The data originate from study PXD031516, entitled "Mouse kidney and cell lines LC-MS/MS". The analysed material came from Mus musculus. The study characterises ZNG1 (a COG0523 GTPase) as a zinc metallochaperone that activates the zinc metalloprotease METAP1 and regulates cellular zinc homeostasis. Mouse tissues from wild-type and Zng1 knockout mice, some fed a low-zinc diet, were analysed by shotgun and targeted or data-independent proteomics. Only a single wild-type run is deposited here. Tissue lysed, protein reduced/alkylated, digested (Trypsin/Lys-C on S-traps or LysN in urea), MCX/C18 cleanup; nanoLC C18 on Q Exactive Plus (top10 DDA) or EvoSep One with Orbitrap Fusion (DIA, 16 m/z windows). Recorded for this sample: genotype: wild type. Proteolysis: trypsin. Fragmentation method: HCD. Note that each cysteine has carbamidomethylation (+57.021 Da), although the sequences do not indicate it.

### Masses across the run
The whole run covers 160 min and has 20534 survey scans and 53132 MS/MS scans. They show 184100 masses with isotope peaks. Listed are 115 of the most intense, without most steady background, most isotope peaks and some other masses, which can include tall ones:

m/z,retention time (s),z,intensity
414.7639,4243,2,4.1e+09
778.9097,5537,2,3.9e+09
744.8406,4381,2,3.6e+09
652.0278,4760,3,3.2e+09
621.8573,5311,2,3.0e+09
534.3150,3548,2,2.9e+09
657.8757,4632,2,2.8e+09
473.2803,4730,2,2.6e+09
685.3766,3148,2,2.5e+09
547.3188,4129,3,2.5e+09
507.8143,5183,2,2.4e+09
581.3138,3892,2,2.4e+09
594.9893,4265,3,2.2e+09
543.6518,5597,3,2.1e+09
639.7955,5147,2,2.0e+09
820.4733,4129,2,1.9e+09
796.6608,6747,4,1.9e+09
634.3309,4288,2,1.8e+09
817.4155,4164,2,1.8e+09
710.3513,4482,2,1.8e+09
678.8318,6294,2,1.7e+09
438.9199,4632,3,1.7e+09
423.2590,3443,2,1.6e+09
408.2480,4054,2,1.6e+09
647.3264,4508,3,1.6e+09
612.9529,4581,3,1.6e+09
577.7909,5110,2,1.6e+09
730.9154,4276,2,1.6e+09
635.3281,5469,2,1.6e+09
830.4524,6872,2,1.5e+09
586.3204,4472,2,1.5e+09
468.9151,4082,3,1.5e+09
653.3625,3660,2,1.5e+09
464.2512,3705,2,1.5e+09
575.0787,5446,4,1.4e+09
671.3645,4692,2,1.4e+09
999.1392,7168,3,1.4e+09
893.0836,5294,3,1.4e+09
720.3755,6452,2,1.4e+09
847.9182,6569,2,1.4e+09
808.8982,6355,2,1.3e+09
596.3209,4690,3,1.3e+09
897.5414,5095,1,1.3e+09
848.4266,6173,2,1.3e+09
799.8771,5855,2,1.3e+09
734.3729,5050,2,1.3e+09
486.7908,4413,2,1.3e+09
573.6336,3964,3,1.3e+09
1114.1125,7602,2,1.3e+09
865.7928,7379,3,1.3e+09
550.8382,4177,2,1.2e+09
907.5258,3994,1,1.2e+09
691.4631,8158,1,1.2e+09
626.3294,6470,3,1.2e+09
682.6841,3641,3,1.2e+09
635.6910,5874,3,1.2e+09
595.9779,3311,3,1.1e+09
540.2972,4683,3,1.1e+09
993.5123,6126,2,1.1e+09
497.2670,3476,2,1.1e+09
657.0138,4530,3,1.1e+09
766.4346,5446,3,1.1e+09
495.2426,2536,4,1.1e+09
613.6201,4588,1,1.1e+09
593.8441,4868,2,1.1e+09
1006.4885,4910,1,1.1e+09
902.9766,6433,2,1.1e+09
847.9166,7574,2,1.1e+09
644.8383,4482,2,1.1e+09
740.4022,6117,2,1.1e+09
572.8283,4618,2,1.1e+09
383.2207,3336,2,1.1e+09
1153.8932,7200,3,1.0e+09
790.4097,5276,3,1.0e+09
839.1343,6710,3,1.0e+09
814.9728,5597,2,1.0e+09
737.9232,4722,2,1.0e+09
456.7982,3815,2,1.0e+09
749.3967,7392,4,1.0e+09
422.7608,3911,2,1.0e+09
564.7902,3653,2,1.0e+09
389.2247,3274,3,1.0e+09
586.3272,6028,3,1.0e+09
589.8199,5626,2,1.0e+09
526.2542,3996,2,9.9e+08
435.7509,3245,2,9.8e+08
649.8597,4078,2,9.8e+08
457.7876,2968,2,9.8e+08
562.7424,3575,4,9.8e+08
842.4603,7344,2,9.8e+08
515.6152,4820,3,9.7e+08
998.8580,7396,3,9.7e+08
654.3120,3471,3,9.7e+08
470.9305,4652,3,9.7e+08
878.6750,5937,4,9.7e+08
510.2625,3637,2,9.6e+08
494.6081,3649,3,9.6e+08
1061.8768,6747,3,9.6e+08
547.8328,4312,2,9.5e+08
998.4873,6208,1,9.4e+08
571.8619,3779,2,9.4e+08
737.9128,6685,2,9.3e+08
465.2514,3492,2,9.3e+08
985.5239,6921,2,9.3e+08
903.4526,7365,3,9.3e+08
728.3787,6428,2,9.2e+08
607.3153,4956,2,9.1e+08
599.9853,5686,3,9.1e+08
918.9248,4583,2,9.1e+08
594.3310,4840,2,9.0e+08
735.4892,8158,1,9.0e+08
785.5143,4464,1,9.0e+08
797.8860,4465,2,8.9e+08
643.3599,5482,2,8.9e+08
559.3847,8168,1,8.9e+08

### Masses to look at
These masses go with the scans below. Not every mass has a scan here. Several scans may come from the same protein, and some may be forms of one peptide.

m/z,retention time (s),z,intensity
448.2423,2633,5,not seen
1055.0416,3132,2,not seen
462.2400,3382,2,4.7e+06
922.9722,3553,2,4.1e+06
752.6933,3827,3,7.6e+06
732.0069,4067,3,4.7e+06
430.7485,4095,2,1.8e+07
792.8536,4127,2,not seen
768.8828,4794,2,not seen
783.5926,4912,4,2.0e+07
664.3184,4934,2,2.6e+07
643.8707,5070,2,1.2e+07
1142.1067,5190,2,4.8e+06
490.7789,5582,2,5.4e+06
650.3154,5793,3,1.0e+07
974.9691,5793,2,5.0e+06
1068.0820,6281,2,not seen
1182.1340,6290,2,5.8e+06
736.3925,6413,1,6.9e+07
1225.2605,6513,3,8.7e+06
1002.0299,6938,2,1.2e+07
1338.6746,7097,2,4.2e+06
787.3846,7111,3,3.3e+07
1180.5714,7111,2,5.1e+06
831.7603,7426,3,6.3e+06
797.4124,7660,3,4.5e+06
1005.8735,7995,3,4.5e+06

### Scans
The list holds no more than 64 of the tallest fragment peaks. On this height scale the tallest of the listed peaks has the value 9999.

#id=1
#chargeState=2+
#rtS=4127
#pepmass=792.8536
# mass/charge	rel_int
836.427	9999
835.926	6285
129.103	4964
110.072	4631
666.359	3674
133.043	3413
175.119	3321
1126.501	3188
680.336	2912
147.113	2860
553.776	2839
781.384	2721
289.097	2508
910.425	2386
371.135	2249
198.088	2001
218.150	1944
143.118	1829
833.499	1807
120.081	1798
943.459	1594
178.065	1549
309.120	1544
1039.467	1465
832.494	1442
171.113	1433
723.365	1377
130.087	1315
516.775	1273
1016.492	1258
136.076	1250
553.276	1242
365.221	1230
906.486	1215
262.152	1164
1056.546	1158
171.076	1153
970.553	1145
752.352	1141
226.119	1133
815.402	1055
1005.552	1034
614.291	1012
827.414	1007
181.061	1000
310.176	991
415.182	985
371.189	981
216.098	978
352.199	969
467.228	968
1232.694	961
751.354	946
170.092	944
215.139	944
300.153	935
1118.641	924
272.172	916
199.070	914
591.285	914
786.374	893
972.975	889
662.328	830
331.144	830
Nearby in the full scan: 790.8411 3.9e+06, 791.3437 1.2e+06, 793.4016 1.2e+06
Proposed sequence: GICQSEEN[Deamidated]GSFLSR [very high, 99%]
Protein: DENN domain-containing protein 10 (Dennd10, Q9D8N2)
Peak annotations: [(175.119, "y1"), (262.152, "y2"), (666.359, "y6"), (781.384, "y7"), (910.425, "y8"), (1039.467, "y9"), (1126.501, "y10"), (171.113, "b2"), (331.144, "b3"), (143.118, "a2"), (120.081, "immonium F"), (133.043, "immonium C(cam)")]

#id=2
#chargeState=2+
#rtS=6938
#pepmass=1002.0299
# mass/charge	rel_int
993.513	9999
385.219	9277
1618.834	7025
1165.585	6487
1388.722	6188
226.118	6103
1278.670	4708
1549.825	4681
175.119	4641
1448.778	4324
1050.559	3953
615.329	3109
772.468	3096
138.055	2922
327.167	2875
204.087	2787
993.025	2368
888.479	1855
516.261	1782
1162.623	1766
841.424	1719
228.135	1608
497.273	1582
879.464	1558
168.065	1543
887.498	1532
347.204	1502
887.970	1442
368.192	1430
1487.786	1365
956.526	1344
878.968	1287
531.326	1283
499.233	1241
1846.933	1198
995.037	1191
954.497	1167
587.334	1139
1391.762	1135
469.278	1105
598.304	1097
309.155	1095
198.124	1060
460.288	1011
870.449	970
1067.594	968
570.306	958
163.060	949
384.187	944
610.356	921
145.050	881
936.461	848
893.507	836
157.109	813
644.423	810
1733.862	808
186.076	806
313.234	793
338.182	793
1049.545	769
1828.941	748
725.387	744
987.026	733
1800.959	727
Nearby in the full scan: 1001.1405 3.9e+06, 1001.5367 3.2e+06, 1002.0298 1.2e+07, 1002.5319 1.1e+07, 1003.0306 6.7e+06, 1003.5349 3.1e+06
Proposed sequence: RIDMVPELLSSNLCSLR [very high, 99%]
Protein: Exosome complex exonuclease RRP44 (Dis3, Q9CSH3)
Peak annotations: [(175.119, "y1"), (936.461, "y8"), (1049.545, "y9"), (1162.623, "y10"), (1388.722, "y12"), (1487.786, "y13"), (1618.834, "y14"), (1733.862, "y15"), (1846.933, "y16"), (385.219, "b3"), (516.261, "b4"), (615.329, "b5"), (841.424, "b7"), (954.497, "b8"), (1067.594, "b9"), (1828.941, "b16"), (157.109, "y1-18"), (368.192, "b3-17"), (499.233, "b4-17"), (598.304, "b5-17"), (1050.559, "b9-17"), (587.334, "a5"), (993.025, "prec-18^2"), (993.513, "prec-17^2"), (228.135, "NL internal")]

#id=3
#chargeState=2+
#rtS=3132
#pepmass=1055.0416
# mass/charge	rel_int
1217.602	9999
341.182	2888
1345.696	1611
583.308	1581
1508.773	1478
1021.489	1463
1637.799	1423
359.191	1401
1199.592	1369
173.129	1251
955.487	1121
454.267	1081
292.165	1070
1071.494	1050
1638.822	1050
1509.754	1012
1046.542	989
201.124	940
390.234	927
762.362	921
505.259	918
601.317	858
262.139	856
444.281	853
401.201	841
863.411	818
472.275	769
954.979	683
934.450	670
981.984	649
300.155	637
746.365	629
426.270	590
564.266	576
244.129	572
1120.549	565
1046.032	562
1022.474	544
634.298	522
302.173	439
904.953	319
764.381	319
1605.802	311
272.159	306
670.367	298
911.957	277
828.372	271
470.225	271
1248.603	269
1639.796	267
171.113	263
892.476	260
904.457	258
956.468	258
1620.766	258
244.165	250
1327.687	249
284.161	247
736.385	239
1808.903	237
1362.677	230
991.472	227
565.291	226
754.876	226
Proposed sequence: SLTGIEYKPVSATGAEDKDK [very high, 99%]
Protein: Bifunctional glutamate/proline--tRNA ligase (Eprs1, Q8CGC7)
Peak annotations: [(262.139, "y2"), (390.234, "y3"), (505.259, "y4"), (634.298, "y5"), (762.362, "y7"), (863.411, "y8"), (934.450, "y9"), (1021.489, "y10"), (1120.549, "y11"), (1217.602, "y12"), (1345.696, "y13"), (1508.773, "y14"), (754.876, "y14^2"), (1637.799, "y15"), (904.457, "y17^2"), (954.979, "y18^2"), (201.124, "b2"), (302.173, "b3"), (359.191, "b4"), (472.275, "b5"), (601.317, "b6"), (764.381, "b7"), (892.476, "b8"), (981.984, "b19^2"), (244.129, "y2-18"), (1199.592, "y12-18"), (1327.687, "y13-18"), (1620.766, "y15-17"), (284.161, "b3-18"), (341.182, "b4-18"), (454.267, "b5-18"), (583.308, "b6-18"), (746.365, "b7-18"), (173.129, "a2"), (444.281, "a5"), (736.385, "a7"), (1046.032, "prec-18^2"), (171.113, "GI internal"), (272.159, "LTG internal"), (292.165, "YK internal"), (300.155, "GIE internal"), (401.201, "TGIE internal"), (904.953, "y17^2 13C"), (955.487, "y18^2 13C"), (1046.542, "prec-18^2 13C")]

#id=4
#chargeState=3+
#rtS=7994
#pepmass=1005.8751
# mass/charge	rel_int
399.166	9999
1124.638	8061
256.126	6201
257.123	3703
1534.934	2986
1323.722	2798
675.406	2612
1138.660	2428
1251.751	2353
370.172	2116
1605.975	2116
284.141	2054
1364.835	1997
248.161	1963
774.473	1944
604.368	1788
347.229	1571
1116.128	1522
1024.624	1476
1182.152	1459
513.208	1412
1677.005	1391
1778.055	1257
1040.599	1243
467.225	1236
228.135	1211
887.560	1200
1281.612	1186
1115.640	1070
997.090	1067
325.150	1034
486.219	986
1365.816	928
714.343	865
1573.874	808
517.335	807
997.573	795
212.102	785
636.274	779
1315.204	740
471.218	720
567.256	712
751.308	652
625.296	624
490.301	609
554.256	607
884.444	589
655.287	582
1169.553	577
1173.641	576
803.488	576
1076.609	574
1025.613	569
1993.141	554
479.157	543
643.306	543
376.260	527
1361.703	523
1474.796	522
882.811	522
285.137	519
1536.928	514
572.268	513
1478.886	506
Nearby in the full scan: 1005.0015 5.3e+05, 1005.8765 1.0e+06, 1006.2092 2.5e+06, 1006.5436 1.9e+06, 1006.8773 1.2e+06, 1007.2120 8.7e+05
Proposed sequence: [Acetyl]-AAANPWDPASSQTAAGLLLNHLVASGIVTK [high, 90%]
Protein: HAUS augmin-like complex subunit 2 (Haus2, Q9CQS9)
Peak annotations: [(248.161, "y2"), (347.229, "y3"), (517.335, "y5"), (604.368, "y6"), (675.406, "y7"), (774.473, "y8"), (887.560, "y9"), (1024.624, "y10"), (1138.660, "y11"), (1251.751, "y12"), (1364.835, "y13"), (1534.934, "y15"), (1605.975, "y16"), (803.488, "y16^2"), (1677.005, "y17"), (1778.055, "y18"), (1993.141, "y20"), (1040.599, "y21^2"), (1124.638, "y23^2"), (1182.152, "y24^2"), (1323.722, "y26^2"), (256.126, "b3"), (370.172, "b4"), (467.225, "b5"), (1115.640, "y23-18^2"), (1116.128, "y23-17^2"), (1173.641, "y24-17^2"), (1315.204, "y26-17^2"), (636.274, "b6-17"), (751.308, "b7-17"), (228.135, "a3"), (212.102, "NP internal"), (257.123, "AAN internal"), (284.141, "PW internal"), (399.166, "PWD internal"), (471.218, "PASSQ internal"), (513.208, "NPWD internal"), (567.256, "PWDPA internal"), (572.268, "PASSQT internal")]

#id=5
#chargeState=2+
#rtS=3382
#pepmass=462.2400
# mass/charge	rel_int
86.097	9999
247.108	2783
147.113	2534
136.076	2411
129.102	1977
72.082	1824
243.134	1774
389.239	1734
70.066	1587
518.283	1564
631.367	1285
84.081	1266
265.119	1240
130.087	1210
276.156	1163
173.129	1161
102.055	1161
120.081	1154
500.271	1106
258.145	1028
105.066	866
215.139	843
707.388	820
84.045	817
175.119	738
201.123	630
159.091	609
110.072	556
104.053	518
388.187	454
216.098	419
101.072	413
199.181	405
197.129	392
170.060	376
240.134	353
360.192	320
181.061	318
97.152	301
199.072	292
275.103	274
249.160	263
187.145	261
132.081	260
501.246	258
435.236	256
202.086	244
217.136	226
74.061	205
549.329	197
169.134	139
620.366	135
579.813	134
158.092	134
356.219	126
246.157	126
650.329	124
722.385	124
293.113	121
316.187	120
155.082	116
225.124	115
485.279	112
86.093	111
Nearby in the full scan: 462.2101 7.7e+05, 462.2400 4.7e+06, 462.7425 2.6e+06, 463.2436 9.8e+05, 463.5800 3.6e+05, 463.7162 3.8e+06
Proposed sequence: EYLELEK [very high, 99%]
Protein: Protein HEXIM1 (Hexim1, Q8R409)
Peak annotations: [(147.113, "y1"), (276.156, "y2"), (389.239, "y3"), (518.283, "y4"), (631.367, "y5"), (316.187, "y5^2"), (293.113, "b2"), (129.102, "y1-18"), (130.087, "y1-17"), (258.145, "y2-18"), (500.271, "y4-18"), (275.103, "b2-18"), (388.187, "b3-18"), (102.055, "a1"), (265.119, "a2"), (215.139, "LE-28 internal"), (225.124, "LE-18 internal"), (243.134, "LE internal"), (356.219, "LEL internal"), (84.045, "immonium E-18"), (84.081, "immonium K-17"), (86.097, "immonium L/I"), (136.076, "immonium Y")]

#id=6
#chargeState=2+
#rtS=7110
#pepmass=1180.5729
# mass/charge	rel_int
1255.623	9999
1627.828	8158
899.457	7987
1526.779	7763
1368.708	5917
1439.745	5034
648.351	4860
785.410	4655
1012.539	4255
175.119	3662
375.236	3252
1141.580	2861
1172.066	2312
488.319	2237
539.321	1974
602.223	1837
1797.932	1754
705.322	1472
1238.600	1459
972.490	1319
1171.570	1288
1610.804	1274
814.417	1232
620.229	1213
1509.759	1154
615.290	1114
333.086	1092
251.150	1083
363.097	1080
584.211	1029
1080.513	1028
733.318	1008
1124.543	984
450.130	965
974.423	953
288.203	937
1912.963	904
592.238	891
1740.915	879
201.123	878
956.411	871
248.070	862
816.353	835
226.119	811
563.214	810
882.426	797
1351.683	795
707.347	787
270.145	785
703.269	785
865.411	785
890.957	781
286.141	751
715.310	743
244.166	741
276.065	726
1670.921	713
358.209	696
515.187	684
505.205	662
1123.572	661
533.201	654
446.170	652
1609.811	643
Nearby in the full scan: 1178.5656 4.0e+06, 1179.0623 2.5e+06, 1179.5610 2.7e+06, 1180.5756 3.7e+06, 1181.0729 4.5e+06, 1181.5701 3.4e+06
Proposed sequence: LSSCDGLTSAINELNHCLSLR [very high, 99%]
Protein: a variant or close relative of Bifunctional glutamate/proline--tRNA ligase (Eprs1, Q8CGC7)
Peak annotations: [(175.119, "y1"), (288.203, "y2"), (375.236, "y3"), (488.319, "y4"), (648.351, "y5"), (785.410, "y6"), (899.457, "y7"), (1012.539, "y8"), (1141.580, "y9"), (1255.623, "y10"), (1368.708, "y11"), (1439.745, "y12"), (1526.779, "y13"), (1627.828, "y14"), (814.417, "y14^2"), (1740.915, "y15"), (1797.932, "y16"), (1912.963, "y17"), (1080.513, "y19^2"), (201.123, "b2"), (563.214, "b5"), (733.318, "b7"), (358.209, "y3-17"), (882.426, "y7-17"), (1123.572, "y9-18"), (1238.600, "y10-17"), (1351.683, "y11-17"), (1509.759, "y13-17"), (1609.811, "y14-18"), (1610.804, "y14-17"), (890.957, "y16-17^2"), (270.145, "b3-18"), (602.223, "b6-18"), (715.310, "b7-18"), (816.353, "b8-18"), (974.423, "b10-18"), (705.322, "a7"), (1171.570, "prec-18^2"), (1172.066, "prec-17^2"), (248.070, "SC internal"), (276.065, "CD internal"), (286.141, "DGL internal"), (333.086, "CDG internal"), (363.097, "SCD internal"), (446.170, "CDGL internal"), (450.130, "SSCD internal")]

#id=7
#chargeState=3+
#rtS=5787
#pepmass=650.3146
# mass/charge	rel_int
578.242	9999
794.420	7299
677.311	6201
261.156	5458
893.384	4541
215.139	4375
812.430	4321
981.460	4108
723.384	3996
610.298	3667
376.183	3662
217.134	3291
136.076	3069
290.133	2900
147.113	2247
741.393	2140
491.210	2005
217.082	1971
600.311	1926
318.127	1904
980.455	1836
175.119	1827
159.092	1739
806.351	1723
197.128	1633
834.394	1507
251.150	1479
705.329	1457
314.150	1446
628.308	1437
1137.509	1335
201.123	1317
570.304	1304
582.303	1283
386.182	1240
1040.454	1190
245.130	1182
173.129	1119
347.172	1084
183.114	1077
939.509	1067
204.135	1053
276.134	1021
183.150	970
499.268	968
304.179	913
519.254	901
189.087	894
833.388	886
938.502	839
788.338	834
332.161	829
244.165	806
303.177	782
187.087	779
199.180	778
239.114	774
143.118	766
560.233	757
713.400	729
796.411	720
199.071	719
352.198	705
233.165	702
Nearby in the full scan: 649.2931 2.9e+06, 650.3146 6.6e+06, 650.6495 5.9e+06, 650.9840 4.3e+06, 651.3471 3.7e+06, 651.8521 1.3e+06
Proposed sequence: EIFTHLAPFSEVSDDGGK [very high, 99%]
Protein: DENN domain-containing protein 10 (Dennd10, Q9D8N2)
Peak annotations: [(147.113, "y1"), (204.135, "y2"), (261.156, "y3"), (376.183, "y4"), (491.210, "y5"), (578.242, "y6"), (677.311, "y7"), (806.351, "y8"), (893.384, "y9"), (1040.454, "y10"), (1137.509, "y11"), (628.308, "b5"), (741.393, "b6"), (812.430, "b7"), (560.233, "y6-18"), (788.338, "y8-18"), (610.298, "b5-18"), (723.384, "b6-18"), (794.420, "b7-18"), (215.139, "a2"), (600.311, "a5"), (713.400, "a6"), (189.087, "SE-28 internal"), (199.071, "SE-18 internal"), (217.082, "SE internal"), (217.134, "PF-28 internal"), (239.114, "TH internal"), (245.130, "PF internal"), (251.150, "HL internal"), (314.150, "PFS-18 internal"), (332.161, "PFS internal"), (352.198, "THL internal"), (386.182, "FTH internal"), (499.268, "IFTH internal")]
Looks chimeric with: MWFQWSEQR (2+, m/z 649.29): y1 175.119, y2 303.177, b2 318.127, y4 519.254, y5 705.329, y6 833.388, y7 980.455

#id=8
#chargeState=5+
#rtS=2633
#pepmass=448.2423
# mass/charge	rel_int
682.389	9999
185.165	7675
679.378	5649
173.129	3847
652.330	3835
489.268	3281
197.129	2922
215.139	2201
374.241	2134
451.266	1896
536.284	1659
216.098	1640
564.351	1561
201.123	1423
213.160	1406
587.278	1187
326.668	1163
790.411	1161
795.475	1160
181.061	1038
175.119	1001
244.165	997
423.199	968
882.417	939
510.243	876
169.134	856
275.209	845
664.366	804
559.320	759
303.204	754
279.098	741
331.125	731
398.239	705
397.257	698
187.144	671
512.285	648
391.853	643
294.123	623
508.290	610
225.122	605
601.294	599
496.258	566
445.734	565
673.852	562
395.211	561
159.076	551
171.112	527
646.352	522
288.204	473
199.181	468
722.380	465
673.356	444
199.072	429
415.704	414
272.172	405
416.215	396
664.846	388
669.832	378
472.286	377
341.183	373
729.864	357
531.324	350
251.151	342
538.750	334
Proposed sequence: SLTGIEYKPVSATGAEDKDKK [high, 90%]
Protein: Bifunctional glutamate/proline--tRNA ligase (Eprs1, Q8CGC7)
Peak annotations: [(275.209, "y2"), (445.734, "y8^2"), (496.258, "y9^2"), (673.356, "y13^2"), (201.123, "b2"), (664.846, "y13-17^2"), (341.183, "b4-18"), (173.129, "a2"), (673.852, "y13^2 13C")]

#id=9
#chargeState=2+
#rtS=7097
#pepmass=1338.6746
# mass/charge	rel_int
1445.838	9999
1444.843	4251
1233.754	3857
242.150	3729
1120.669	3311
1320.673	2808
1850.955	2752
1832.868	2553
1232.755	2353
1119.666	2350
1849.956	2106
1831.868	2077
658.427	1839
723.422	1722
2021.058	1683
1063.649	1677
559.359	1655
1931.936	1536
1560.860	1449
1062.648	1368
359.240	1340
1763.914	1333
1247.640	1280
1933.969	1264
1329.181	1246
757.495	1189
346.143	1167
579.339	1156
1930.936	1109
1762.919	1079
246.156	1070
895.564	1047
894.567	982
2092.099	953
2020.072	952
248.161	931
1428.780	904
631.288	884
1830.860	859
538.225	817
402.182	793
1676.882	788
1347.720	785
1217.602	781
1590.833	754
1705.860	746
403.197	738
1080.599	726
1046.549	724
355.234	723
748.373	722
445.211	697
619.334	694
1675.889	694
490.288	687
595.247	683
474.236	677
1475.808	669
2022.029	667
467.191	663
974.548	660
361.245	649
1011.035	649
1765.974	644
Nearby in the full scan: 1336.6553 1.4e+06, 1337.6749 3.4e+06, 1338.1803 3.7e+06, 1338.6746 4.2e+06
Proposed sequence: LQIQ[Deamidated]CVVEDDKVGTDLLEEEITK picked at isotope +1 [high, 85%]; alternatively something else [very low, 15%]
Protein: Elongation factor 1-delta (Eef1d, P57776)
Peak annotations: [(248.161, "y2"), (361.245, "y3"), (490.288, "y4"), (619.334, "y5"), (748.373, "y6"), (974.548, "y8"), (1247.640, "y11"), (1217.602, "y21^2"), (242.150, "b2"), (355.234, "b3")]

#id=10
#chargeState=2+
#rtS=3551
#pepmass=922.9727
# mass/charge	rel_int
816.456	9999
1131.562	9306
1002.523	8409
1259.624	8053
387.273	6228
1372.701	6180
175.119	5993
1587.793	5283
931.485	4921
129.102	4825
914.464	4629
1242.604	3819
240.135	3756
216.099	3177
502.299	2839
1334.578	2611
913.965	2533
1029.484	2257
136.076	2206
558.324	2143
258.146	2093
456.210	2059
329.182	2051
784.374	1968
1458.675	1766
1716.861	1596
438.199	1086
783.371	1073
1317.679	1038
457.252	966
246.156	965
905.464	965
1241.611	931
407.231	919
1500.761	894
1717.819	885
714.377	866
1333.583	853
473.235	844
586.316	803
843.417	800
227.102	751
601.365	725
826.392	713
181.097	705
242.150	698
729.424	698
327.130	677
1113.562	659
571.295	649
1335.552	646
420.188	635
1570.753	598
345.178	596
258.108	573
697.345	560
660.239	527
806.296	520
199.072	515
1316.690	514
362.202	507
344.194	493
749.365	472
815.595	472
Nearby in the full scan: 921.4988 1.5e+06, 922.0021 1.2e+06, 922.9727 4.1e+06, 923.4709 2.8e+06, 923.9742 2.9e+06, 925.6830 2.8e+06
Proposed sequence: KESQLQEADSQVDLVR [very high, 99%]
Protein: Rho GTPase-activating protein 26 (Arhgap26, Q6ZQ82)
Peak annotations: [(175.119, "y1"), (387.273, "y3"), (502.299, "y4"), (601.365, "y5"), (729.424, "y6"), (816.456, "y7"), (931.485, "y8"), (1002.523, "y9"), (1131.562, "y10"), (1259.624, "y11"), (1372.701, "y12"), (1500.761, "y13"), (1587.793, "y14"), (258.146, "b2"), (345.178, "b3"), (473.235, "b4"), (586.316, "b5"), (714.377, "b6"), (843.417, "b7"), (914.464, "b8"), (1029.484, "b9"), (1458.675, "b13"), (1113.562, "y10-18"), (1241.611, "y11-18"), (1242.604, "y11-17"), (1570.753, "y14-17"), (240.135, "b2-18"), (456.210, "b4-17"), (697.345, "b6-17"), (826.392, "b7-17"), (558.324, "a5"), (913.965, "prec-18^2"), (216.099, "SQ internal"), (242.150, "QL internal"), (258.108, "QE internal"), (329.182, "SQL internal")]

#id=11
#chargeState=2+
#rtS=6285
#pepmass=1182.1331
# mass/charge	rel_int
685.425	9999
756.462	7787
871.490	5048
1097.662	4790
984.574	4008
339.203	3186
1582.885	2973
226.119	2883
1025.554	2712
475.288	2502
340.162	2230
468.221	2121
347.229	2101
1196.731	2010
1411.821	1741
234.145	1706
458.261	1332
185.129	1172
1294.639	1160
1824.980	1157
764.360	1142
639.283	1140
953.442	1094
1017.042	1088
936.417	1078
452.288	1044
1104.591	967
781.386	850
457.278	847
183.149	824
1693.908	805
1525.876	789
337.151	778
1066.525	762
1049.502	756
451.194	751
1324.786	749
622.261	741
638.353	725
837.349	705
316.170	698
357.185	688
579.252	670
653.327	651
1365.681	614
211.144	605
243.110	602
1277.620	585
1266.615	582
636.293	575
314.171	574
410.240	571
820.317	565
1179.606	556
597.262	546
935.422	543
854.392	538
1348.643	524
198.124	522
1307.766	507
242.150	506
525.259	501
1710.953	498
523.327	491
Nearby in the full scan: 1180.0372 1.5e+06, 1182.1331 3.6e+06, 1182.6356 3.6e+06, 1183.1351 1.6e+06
Proposed sequence: LAEPQNQGNSQVLLDAPIQLSK [very high, 99%]
Protein: ATP-binding cassette sub-family F member 3 (Abcf3, Q8K268)
Peak annotations: [(234.145, "y2"), (347.229, "y3"), (475.288, "y4"), (685.425, "y6"), (756.462, "y7"), (871.490, "y8"), (984.574, "y9"), (1097.662, "y10"), (1196.731, "y11"), (1324.786, "y12"), (1411.821, "y13"), (1525.876, "y14"), (1582.885, "y15"), (1710.953, "y16"), (1824.980, "y17"), (1025.554, "y19^2"), (185.129, "b2"), (314.171, "b3"), (653.327, "b6"), (781.386, "b7"), (1266.615, "b12"), (457.278, "y4-18"), (458.261, "y4-17"), (1307.766, "y12-17"), (1693.908, "y16-17"), (1017.042, "y19-17^2"), (636.293, "b6-17"), (764.360, "b7-17"), (935.422, "b9-17"), (183.149, "PI-28 internal"), (198.124, "PQ-28 internal"), (211.144, "PI internal"), (226.119, "PQ internal"), (242.150, "IQ internal"), (243.110, "QN internal"), (339.203, "PIQ internal"), (340.162, "PQN internal"), (410.240, "APIQ internal"), (452.288, "PIQL internal"), (468.221, "PQNQ internal"), (639.283, "PQNQGN internal")]

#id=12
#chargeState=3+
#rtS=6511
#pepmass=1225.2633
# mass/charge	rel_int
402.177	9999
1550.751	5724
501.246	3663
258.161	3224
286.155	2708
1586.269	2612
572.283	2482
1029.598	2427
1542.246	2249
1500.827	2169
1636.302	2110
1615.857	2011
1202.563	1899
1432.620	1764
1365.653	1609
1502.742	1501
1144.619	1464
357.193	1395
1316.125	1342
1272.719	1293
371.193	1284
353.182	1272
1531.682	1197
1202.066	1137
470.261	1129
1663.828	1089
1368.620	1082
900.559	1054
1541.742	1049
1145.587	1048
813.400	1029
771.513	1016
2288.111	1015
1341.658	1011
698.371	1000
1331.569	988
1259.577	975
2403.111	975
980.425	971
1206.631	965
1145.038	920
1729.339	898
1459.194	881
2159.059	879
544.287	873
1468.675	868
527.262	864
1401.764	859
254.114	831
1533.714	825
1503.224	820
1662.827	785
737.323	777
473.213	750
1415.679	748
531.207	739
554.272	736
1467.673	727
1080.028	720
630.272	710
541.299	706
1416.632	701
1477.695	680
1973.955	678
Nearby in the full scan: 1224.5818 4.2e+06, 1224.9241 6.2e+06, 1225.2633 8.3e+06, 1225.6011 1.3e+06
Proposed sequence: SQWVAPSSVVLDDEGQNEDDVEKDEERELLLK picked at isotope +2 [very high, 99%]
Protein: Exosome complex exonuclease RRP44 (Dis3, Q9CSH3)
Peak annotations: [(771.513, "y6"), (900.559, "y7"), (1029.598, "y8"), (1144.619, "y9"), (1272.719, "y10"), (1401.764, "y11"), (1500.827, "y12"), (1615.857, "y13"), (1973.955, "y16"), (2159.059, "y18"), (1080.028, "y18^2"), (2288.111, "y19"), (2403.111, "y20"), (1202.066, "y20^2"), (1259.577, "y21^2"), (1316.125, "y22^2"), (1365.653, "y23^2"), (1550.751, "y27^2"), (1586.269, "y28^2"), (402.177, "b3"), (501.246, "b4"), (572.283, "b5"), (1541.742, "y27-18^2"), (1542.246, "y27-17^2"), (554.272, "b5-18"), (544.287, "a5"), (258.161, "WV-28 internal"), (286.155, "WV internal"), (357.193, "WVA internal"), (371.193, "PSSV internal"), (470.261, "PSSVV internal"), (1202.563, "y20^2 13C")]

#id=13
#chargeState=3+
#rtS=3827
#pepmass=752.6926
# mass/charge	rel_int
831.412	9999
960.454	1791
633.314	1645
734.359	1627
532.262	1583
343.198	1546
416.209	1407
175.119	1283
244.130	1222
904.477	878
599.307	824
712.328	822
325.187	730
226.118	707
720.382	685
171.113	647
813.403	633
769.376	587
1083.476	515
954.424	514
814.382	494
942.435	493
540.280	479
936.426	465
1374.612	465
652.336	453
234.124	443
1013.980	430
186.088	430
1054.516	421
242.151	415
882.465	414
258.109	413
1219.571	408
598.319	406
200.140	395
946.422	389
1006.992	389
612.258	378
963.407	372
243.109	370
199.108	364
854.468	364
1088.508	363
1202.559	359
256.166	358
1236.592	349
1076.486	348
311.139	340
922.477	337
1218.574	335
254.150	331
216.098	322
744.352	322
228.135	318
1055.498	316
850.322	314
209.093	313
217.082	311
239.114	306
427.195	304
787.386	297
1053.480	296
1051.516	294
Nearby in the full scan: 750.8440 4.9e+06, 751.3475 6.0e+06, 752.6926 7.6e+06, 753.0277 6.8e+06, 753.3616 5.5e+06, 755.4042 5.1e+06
Proposed sequence: DKVPSAGGGIGDGGQEPTTGNWR [very high, 99%]
Protein: a variant or close relative of Dynamin-1-like protein (Dnm1l, Q8K1M6)
Peak annotations: [(175.119, "y1"), (532.262, "y4"), (633.314, "y5"), (734.359, "y6"), (831.412, "y7"), (416.209, "y7^2"), (960.454, "y8"), (1088.508, "y9"), (1202.559, "y11"), (1374.612, "y13"), (744.352, "y14^2"), (244.130, "b2"), (343.198, "b3"), (598.319, "b6"), (769.376, "b9"), (882.465, "b10"), (1054.516, "b12"), (813.403, "y7-18"), (814.382, "y7-17"), (942.435, "y8-18"), (226.118, "b2-18"), (325.187, "b3-18"), (854.468, "a10"), (171.113, "GI internal"), (186.088, "GQ internal"), (199.108, "PT internal"), (216.098, "SAG internal"), (228.135, "GGI internal"), (243.109, "GGQ internal"), (258.109, "QE internal"), (427.195, "PSAGGG internal")]

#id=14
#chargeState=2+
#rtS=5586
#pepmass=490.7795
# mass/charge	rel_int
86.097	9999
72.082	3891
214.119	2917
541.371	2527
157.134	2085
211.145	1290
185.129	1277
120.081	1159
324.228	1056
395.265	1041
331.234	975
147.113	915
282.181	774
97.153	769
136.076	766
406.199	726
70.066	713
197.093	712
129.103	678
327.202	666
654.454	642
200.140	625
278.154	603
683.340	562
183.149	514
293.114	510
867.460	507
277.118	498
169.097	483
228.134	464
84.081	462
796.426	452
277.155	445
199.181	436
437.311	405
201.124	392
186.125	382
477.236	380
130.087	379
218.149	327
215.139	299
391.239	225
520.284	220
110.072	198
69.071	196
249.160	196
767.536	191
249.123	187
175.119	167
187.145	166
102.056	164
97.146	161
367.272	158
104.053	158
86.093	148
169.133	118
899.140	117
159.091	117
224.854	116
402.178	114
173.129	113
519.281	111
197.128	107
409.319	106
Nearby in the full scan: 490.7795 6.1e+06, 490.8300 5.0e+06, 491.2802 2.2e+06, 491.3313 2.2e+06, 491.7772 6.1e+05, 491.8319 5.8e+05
Proposed sequence: IALYELMK [very high, 99%]
Protein: CLIP-associating protein 2 (Clasp2, Q8BRT1)
Peak annotations: [(147.113, "y1"), (278.154, "y2"), (391.239, "y3"), (520.284, "y4"), (683.340, "y5"), (796.426, "y6"), (867.460, "y7"), (185.129, "b2"), (129.103, "y1-18"), (130.087, "y1-17"), (157.134, "a2"), (406.199, "LYE internal"), (477.236, "ALYE internal"), (519.281, "LYEL internal"), (84.081, "immonium K-17"), (86.097, "immonium L/I"), (102.056, "immonium E"), (104.053, "immonium M"), (136.076, "immonium Y")]

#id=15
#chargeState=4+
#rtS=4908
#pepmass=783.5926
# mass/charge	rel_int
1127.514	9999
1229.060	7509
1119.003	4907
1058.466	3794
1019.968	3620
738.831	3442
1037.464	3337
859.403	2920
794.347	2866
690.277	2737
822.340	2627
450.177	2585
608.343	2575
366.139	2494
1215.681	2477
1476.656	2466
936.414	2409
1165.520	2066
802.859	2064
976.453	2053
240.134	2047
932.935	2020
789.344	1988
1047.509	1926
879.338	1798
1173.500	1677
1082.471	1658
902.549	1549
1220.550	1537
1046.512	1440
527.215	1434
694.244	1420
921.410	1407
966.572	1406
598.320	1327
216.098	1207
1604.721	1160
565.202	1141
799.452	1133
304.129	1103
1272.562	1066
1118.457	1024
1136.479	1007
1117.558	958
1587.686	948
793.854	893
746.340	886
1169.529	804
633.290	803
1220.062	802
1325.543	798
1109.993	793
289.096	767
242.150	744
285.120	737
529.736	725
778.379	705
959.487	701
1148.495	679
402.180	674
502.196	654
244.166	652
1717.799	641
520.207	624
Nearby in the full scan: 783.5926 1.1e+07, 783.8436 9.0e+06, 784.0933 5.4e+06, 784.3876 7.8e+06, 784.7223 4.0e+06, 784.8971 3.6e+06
Proposed sequence: no confident match

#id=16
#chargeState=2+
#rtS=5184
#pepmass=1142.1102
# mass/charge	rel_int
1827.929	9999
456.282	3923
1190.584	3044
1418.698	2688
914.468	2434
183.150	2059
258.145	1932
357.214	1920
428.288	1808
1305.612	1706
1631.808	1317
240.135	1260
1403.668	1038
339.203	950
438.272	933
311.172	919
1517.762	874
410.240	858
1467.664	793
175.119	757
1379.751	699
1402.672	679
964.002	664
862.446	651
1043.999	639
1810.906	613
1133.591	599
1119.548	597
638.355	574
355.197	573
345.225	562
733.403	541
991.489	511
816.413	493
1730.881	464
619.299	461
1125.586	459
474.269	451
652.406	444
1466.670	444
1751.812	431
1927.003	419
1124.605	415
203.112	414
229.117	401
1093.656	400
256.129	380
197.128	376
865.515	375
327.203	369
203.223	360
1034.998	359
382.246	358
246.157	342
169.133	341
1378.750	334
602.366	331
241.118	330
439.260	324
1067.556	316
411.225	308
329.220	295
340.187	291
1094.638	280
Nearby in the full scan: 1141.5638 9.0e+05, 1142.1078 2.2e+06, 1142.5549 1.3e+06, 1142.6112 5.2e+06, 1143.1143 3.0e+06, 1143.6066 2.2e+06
Proposed sequence: KEVVPVNVLDAQEEMKEVAR [very high, 99%]
Protein: Bifunctional glutamate/proline--tRNA ligase (Eprs1, Q8CGC7)
Peak annotations: [(175.119, "y1"), (246.157, "y2"), (345.225, "y3"), (474.269, "y4"), (602.366, "y5"), (733.403, "y6"), (862.446, "y7"), (991.489, "y8"), (1119.548, "y9"), (1190.584, "y10"), (1305.612, "y11"), (1418.698, "y12"), (1517.762, "y13"), (1631.808, "y14"), (816.413, "y14^2"), (1730.881, "y15"), (1827.929, "y16"), (914.468, "y16^2"), (1927.003, "y17"), (964.002, "y17^2"), (258.145, "b2"), (357.214, "b3"), (456.282, "b4"), (652.406, "b6"), (865.515, "b8"), (1810.906, "y16-17"), (240.135, "b2-18"), (241.118, "b2-17"), (339.203, "b3-18"), (340.187, "b3-17"), (438.272, "b4-18"), (439.260, "b4-17"), (638.355, "b12-17^2"), (329.220, "a3"), (428.288, "a4"), (1133.591, "prec-17^2"), (169.133, "VP-28 internal"), (197.128, "VP internal"), (229.117, "EV internal"), (311.172, "PVN internal"), (327.203, "NVL internal"), (410.240, "VPVN internal")]

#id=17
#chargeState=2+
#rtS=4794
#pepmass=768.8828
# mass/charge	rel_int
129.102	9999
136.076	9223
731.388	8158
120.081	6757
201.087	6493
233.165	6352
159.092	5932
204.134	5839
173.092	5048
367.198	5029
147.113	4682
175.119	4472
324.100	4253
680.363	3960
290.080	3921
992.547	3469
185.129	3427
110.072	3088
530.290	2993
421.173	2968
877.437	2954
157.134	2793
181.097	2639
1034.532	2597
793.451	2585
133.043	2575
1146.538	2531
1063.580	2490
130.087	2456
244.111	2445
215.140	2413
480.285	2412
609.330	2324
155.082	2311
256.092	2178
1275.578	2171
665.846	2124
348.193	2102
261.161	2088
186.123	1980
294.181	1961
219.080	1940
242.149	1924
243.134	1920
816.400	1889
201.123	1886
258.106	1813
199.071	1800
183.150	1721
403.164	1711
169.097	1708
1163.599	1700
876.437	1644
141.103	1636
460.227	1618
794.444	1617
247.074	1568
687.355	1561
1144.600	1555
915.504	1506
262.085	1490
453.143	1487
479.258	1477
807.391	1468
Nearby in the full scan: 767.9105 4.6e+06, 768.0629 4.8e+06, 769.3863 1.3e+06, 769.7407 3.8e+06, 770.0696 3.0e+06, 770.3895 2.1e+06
Proposed sequence: AEGSEAAQLAEIYGK [very high, 99%]
Protein: ATP-binding cassette sub-family F member 3 (Abcf3, Q8K268)
Peak annotations: [(147.113, "y1"), (204.134, "y2"), (367.198, "y3"), (480.285, "y4"), (609.330, "y5"), (680.363, "y6"), (793.451, "y7"), (992.547, "y9"), (1063.580, "y10"), (201.087, "b2"), (258.106, "b3"), (129.102, "y1-18"), (130.087, "y1-17"), (186.123, "y2-18"), (173.092, "a2"), (136.076, "immonium Y")]

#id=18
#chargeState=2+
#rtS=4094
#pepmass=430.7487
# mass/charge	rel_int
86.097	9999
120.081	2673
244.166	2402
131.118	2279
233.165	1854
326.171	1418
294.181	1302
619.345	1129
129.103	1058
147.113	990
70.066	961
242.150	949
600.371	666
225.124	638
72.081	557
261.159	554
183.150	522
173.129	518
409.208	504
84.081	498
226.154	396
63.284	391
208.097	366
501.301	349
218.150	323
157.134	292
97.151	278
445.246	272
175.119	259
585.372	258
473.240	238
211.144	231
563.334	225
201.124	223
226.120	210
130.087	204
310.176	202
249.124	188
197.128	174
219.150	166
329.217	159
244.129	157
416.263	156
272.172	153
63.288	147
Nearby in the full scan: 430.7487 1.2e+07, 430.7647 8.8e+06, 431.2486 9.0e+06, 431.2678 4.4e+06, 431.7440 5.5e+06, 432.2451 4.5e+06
Proposed sequence: LQPLDFK [very high, 98%]
Protein: Antithrombin-III (SERPINC1, P41361, Bos taurus), a common contaminant
Peak annotations: [(147.113, "y1"), (294.181, "y2"), (409.208, "y3"), (619.345, "y5"), (310.176, "y5^2"), (242.150, "b2"), (129.103, "y1-18"), (130.087, "y1-17"), (225.124, "b2-17"), (183.150, "PL-28 internal"), (211.144, "PL internal"), (226.120, "QP internal"), (326.171, "PLD internal"), (473.240, "PLDF internal"), (70.066, "immonium P"), (84.081, "immonium K-17"), (86.097, "immonium L/I"), (120.081, "immonium F")]

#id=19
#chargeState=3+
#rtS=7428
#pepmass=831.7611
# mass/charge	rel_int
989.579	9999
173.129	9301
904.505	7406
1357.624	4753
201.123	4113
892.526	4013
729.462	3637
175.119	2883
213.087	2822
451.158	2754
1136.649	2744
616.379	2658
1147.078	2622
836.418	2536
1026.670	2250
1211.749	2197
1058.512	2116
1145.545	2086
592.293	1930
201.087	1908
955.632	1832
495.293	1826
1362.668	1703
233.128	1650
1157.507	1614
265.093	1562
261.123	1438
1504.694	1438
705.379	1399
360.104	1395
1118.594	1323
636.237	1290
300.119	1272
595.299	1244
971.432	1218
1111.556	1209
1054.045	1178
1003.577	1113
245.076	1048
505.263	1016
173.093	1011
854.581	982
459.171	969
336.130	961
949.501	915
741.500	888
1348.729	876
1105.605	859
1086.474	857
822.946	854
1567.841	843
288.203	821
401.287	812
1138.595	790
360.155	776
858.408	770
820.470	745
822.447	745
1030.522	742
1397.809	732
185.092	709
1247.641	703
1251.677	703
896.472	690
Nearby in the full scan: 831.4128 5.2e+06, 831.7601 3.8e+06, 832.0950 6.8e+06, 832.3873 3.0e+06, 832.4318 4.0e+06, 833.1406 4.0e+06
Proposed sequence: SLADSLDRAESPDFPYLNTLLR [very high, 99%]
Protein: Exosome complex exonuclease RRP44 (Dis3, Q9CSH3)
Peak annotations: [(175.119, "y1"), (288.203, "y2"), (401.287, "y3"), (616.379, "y5"), (729.462, "y6"), (892.526, "y7"), (989.579, "y8"), (495.293, "y8^2"), (1136.649, "y9"), (1251.677, "y10"), (1348.729, "y11"), (896.472, "y15^2"), (1054.045, "y18^2"), (1111.556, "y19^2"), (1147.078, "y20^2"), (201.123, "b2"), (1058.512, "b10"), (1145.545, "b11"), (1357.624, "b13"), (1504.694, "b14"), (173.129, "a2"), (1030.522, "a10"), (173.093, "AE-28 internal"), (185.092, "SP internal"), (201.087, "AE internal"), (213.087, "PD internal"), (233.128, "PY-28 internal"), (261.123, "PY internal"), (300.119, "SPD internal"), (360.155, "PDF internal")]

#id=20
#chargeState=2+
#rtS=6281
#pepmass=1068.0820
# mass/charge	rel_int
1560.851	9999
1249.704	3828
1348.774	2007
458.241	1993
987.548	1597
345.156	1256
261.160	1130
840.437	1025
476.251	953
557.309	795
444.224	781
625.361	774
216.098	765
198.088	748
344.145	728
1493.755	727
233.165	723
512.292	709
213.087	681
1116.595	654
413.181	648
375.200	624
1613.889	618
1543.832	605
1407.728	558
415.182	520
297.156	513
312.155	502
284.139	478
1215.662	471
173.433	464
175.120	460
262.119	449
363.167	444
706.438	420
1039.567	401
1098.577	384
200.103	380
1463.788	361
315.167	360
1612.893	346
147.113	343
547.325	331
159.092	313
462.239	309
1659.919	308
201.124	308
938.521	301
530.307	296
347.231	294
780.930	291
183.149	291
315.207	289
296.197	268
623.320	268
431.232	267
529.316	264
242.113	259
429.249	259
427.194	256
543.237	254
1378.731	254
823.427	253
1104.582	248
Proposed sequence: IFNTVPDVPLTNAQLHLSR [very high, 99%]
Protein: Rho GTPase-activating protein 26 (Arhgap26, Q6ZQ82)
Peak annotations: [(175.120, "y1"), (512.292, "y4"), (938.521, "y8"), (1039.567, "y9"), (1249.704, "y11"), (625.361, "y11^2"), (1348.774, "y12"), (1463.788, "y13"), (1560.851, "y14"), (780.930, "y14^2"), (1659.919, "y15"), (261.160, "b2"), (375.200, "b3"), (476.251, "b4"), (1543.832, "y14-17"), (458.241, "b4-18"), (557.309, "b5-18"), (1493.755, "b14-17"), (233.165, "a2"), (198.088, "NT-18 internal"), (200.103, "AQ internal"), (201.124, "TV internal"), (213.087, "PD internal"), (216.098, "NT internal"), (262.119, "FN internal"), (297.156, "NTV-18 internal"), (312.155, "VPD internal"), (315.167, "NTV internal"), (345.156, "FNT-18 internal"), (363.167, "FNT internal"), (462.239, "FNTV internal")]

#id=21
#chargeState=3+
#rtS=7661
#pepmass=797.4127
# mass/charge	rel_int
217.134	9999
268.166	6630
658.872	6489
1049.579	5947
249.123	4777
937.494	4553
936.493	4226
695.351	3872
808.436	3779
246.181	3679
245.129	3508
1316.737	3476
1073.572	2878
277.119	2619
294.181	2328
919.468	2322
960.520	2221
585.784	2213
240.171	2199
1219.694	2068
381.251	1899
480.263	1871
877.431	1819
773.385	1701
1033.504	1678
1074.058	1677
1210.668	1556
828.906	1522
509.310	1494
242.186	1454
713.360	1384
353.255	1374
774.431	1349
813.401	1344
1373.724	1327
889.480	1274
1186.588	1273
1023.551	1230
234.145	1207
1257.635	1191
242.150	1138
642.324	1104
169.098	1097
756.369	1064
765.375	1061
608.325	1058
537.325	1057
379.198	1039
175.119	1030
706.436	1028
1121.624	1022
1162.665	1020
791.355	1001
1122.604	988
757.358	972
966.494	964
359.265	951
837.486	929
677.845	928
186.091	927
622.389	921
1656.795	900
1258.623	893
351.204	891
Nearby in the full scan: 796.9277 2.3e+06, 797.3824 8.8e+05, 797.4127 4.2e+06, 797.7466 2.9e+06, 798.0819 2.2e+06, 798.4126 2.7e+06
Proposed sequence: FPPATENFLYHLAAAEQMLKV [high, 90%]
Protein: DENN domain-containing protein 10 (Dennd10, Q9D8N2)
Peak annotations: [(246.181, "y2"), (359.265, "y3"), (889.480, "y8"), (960.520, "y9"), (1210.668, "y11"), (1373.724, "y12"), (1073.572, "y19^2"), (245.129, "b2"), (757.358, "b7"), (808.436, "y14-18^2"), (813.401, "b15-18^2"), (217.134, "a2")]
Looks chimeric with: FEPGILQLSQWFK (2+, m/z 796.93): b2 277.119, y2 294.181, y3 480.263, y4 608.325, y5 695.351, y7 936.493, y8 1049.579, y9 1162.665, y11 1316.737

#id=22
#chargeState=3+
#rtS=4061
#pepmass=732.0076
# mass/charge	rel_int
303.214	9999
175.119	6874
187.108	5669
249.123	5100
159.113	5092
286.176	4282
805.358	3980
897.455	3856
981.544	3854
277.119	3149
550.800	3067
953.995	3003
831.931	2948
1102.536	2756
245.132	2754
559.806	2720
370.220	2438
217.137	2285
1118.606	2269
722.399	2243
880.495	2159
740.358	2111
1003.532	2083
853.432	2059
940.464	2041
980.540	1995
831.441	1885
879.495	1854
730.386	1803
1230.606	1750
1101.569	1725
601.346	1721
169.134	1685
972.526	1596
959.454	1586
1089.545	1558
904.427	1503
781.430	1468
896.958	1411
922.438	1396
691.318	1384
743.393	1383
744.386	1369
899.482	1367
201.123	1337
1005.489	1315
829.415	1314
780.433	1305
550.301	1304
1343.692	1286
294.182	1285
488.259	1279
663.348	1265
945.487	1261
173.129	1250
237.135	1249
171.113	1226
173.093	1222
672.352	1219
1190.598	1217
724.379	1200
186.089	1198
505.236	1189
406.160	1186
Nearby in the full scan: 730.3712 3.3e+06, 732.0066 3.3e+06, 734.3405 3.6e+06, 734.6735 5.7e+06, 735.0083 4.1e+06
Proposed sequence: FEEMNAELEENKELAQNR [very high, 99%]
Protein: E3 ubiquitin-protein ligase BRE1A (Rnf20, Q5DTM8)
Peak annotations: [(175.119, "y1"), (488.259, "y4"), (601.346, "y5"), (730.386, "y6"), (972.526, "y8"), (1101.569, "y9"), (1230.606, "y10"), (1343.692, "y11"), (672.352, "y11^2"), (829.415, "y14^2"), (959.454, "y16^2"), (277.119, "b2"), (406.160, "b3"), (663.348, "y11-18^2"), (249.123, "a2")]
Looks chimeric with: MDDPTVNWSNER (2+, m/z 732.31): y4 505.236, y5 691.318, y6 805.358, y7 904.427, y9 1102.536

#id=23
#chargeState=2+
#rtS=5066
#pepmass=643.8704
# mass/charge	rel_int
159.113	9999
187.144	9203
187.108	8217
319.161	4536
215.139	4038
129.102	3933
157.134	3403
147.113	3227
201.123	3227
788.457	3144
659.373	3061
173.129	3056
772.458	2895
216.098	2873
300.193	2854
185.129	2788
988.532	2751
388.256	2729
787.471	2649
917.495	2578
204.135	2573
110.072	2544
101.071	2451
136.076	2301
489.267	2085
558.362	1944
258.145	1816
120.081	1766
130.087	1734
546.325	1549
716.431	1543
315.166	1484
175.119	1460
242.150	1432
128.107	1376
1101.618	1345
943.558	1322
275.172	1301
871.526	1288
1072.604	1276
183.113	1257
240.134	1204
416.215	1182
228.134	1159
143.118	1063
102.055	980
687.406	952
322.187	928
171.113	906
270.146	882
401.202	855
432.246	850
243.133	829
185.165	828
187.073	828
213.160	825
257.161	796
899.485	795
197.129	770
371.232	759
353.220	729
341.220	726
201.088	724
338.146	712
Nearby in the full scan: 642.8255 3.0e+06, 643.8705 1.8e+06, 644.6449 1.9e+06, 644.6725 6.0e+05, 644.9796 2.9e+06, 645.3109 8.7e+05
Proposed sequence: TLEGVAAVSQALK [high, 95%]
Protein: tRNA-dihydrouridine(16/17) synthase [NAD(P)(+)]-like (Dus1l, Q8C2P3)
Peak annotations: [(147.113, "y1"), (546.325, "y5"), (716.431, "y7"), (787.471, "y8"), (943.558, "y10"), (1072.604, "y11"), (215.139, "b2"), (401.202, "b4"), (129.102, "y1-18"), (130.087, "y1-17"), (197.129, "b2-18"), (187.144, "a2"), (228.134, "GVA internal"), (240.134, "AVS-18 internal"), (242.150, "VAA internal"), (258.145, "AVS internal"), (315.166, "VSQ internal"), (341.220, "VAAV internal"), (101.071, "immonium Q"), (102.055, "immonium E")]
Looks chimeric with: SVLAETEGILQK (2+, m/z 644.36): b2 187.108, y2 275.172, b3 300.193, b4 371.232, y3 388.256, y5 558.362, y6 687.406, y7 788.457, y8 917.495, y9 988.532, y10 1101.618

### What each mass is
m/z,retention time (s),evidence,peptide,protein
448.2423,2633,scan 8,SLTGIEYKPVSATGAEDKDKK,Eprs1
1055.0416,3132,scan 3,SLTGIEYKPVSATGAEDKDK,Eprs1
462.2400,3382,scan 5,EYLELEK,Hexim1
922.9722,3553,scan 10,KESQLQEADSQVDLVR,Arhgap26
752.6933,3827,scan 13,DKVPSAGGGIGDGGQEPTTGNWR,a variant or close relative of Dnm1l
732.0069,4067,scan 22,FEEMNAELEENKELAQNR,Rnf20
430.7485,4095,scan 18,LQPLDFK,"SERPINC1 of Bos taurus, a contaminant"
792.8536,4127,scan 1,GICQSEEN[Deamidated]GSFLSR,Dennd10
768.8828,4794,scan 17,AEGSEAAQLAEIYGK,Abcf3
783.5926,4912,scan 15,unknown,-
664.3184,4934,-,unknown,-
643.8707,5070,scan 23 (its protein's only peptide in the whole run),TLEGVAAVSQALK,Dus1l (rests on one peptide)
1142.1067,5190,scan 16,KEVVPVNVLDAQEEMKEVAR,Eprs1
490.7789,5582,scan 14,IALYELMK,Clasp2
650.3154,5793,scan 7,EIFTHLAPFSEVSDDGGK,Dennd10
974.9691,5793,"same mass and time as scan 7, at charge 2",EIFTHLAPFSEVSDDGGK,Dennd10
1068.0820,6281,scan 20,IFNTVPDVPLTNAQLHLSR,Arhgap26
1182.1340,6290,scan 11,LAEPQNQGNSQVLLDAPIQLSK,Abcf3
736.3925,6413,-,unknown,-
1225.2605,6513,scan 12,SQWVAPSSVVLDDEGQNEDDVEKDEERELLLK picked at isotope +2,Dis3
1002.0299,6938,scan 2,RIDMVPELLSSNLCSLR,Dis3
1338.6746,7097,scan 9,LQIQ[Deamidated]CVVEDDKVGTDLLEEEITK picked at isotope +1,Eef1d
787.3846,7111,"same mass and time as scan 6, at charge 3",LSSCDGLTSAINELNHCLSLR,a variant or close relative of Eprs1
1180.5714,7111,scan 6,LSSCDGLTSAINELNHCLSLR,a variant or close relative of Eprs1
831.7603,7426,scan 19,SLADSLDRAESPDFPYLNTLLR,Dis3
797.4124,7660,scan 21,FPPATENFLYHLAAAEQMLKV,Dennd10
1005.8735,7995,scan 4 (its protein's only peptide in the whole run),[Acetyl]-AAANPWDPASSQTAAGLLLNHLVASGIVTK,Haus2 (rests on one peptide)

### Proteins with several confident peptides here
- Scans 1, 7 and 21: 3 peptides of DENN domain-containing protein 10 (Dennd10, Q9D8N2). These scans cover residues 133-146, 307-324 and 337-357 of its 357 residues.
- Scans 2, 12 and 19: 3 peptides of Exosome complex exonuclease RRP44 (Dis3, Q9CSH3). These scans cover residues 300-331, 536-552 and 720-741 of its 958 residues.
- Scans 3, 6, 8 and 16: 4 peptides of Bifunctional glutamate/proline--tRNA ligase (Eprs1, Q8CGC7) or of its close relatives.
- Scans 10 and 20: 2 peptides of Rho GTPase-activating protein 26 (Arhgap26, Q6ZQ82). These scans cover residues 156-171 and 567-585 of its 814 residues.
- Scans 11 and 17: 2 peptides of ATP-binding cassette sub-family F member 3 (Abcf3, Q8K268). These scans cover residues 74-95 and 280-294 of its 709 residues.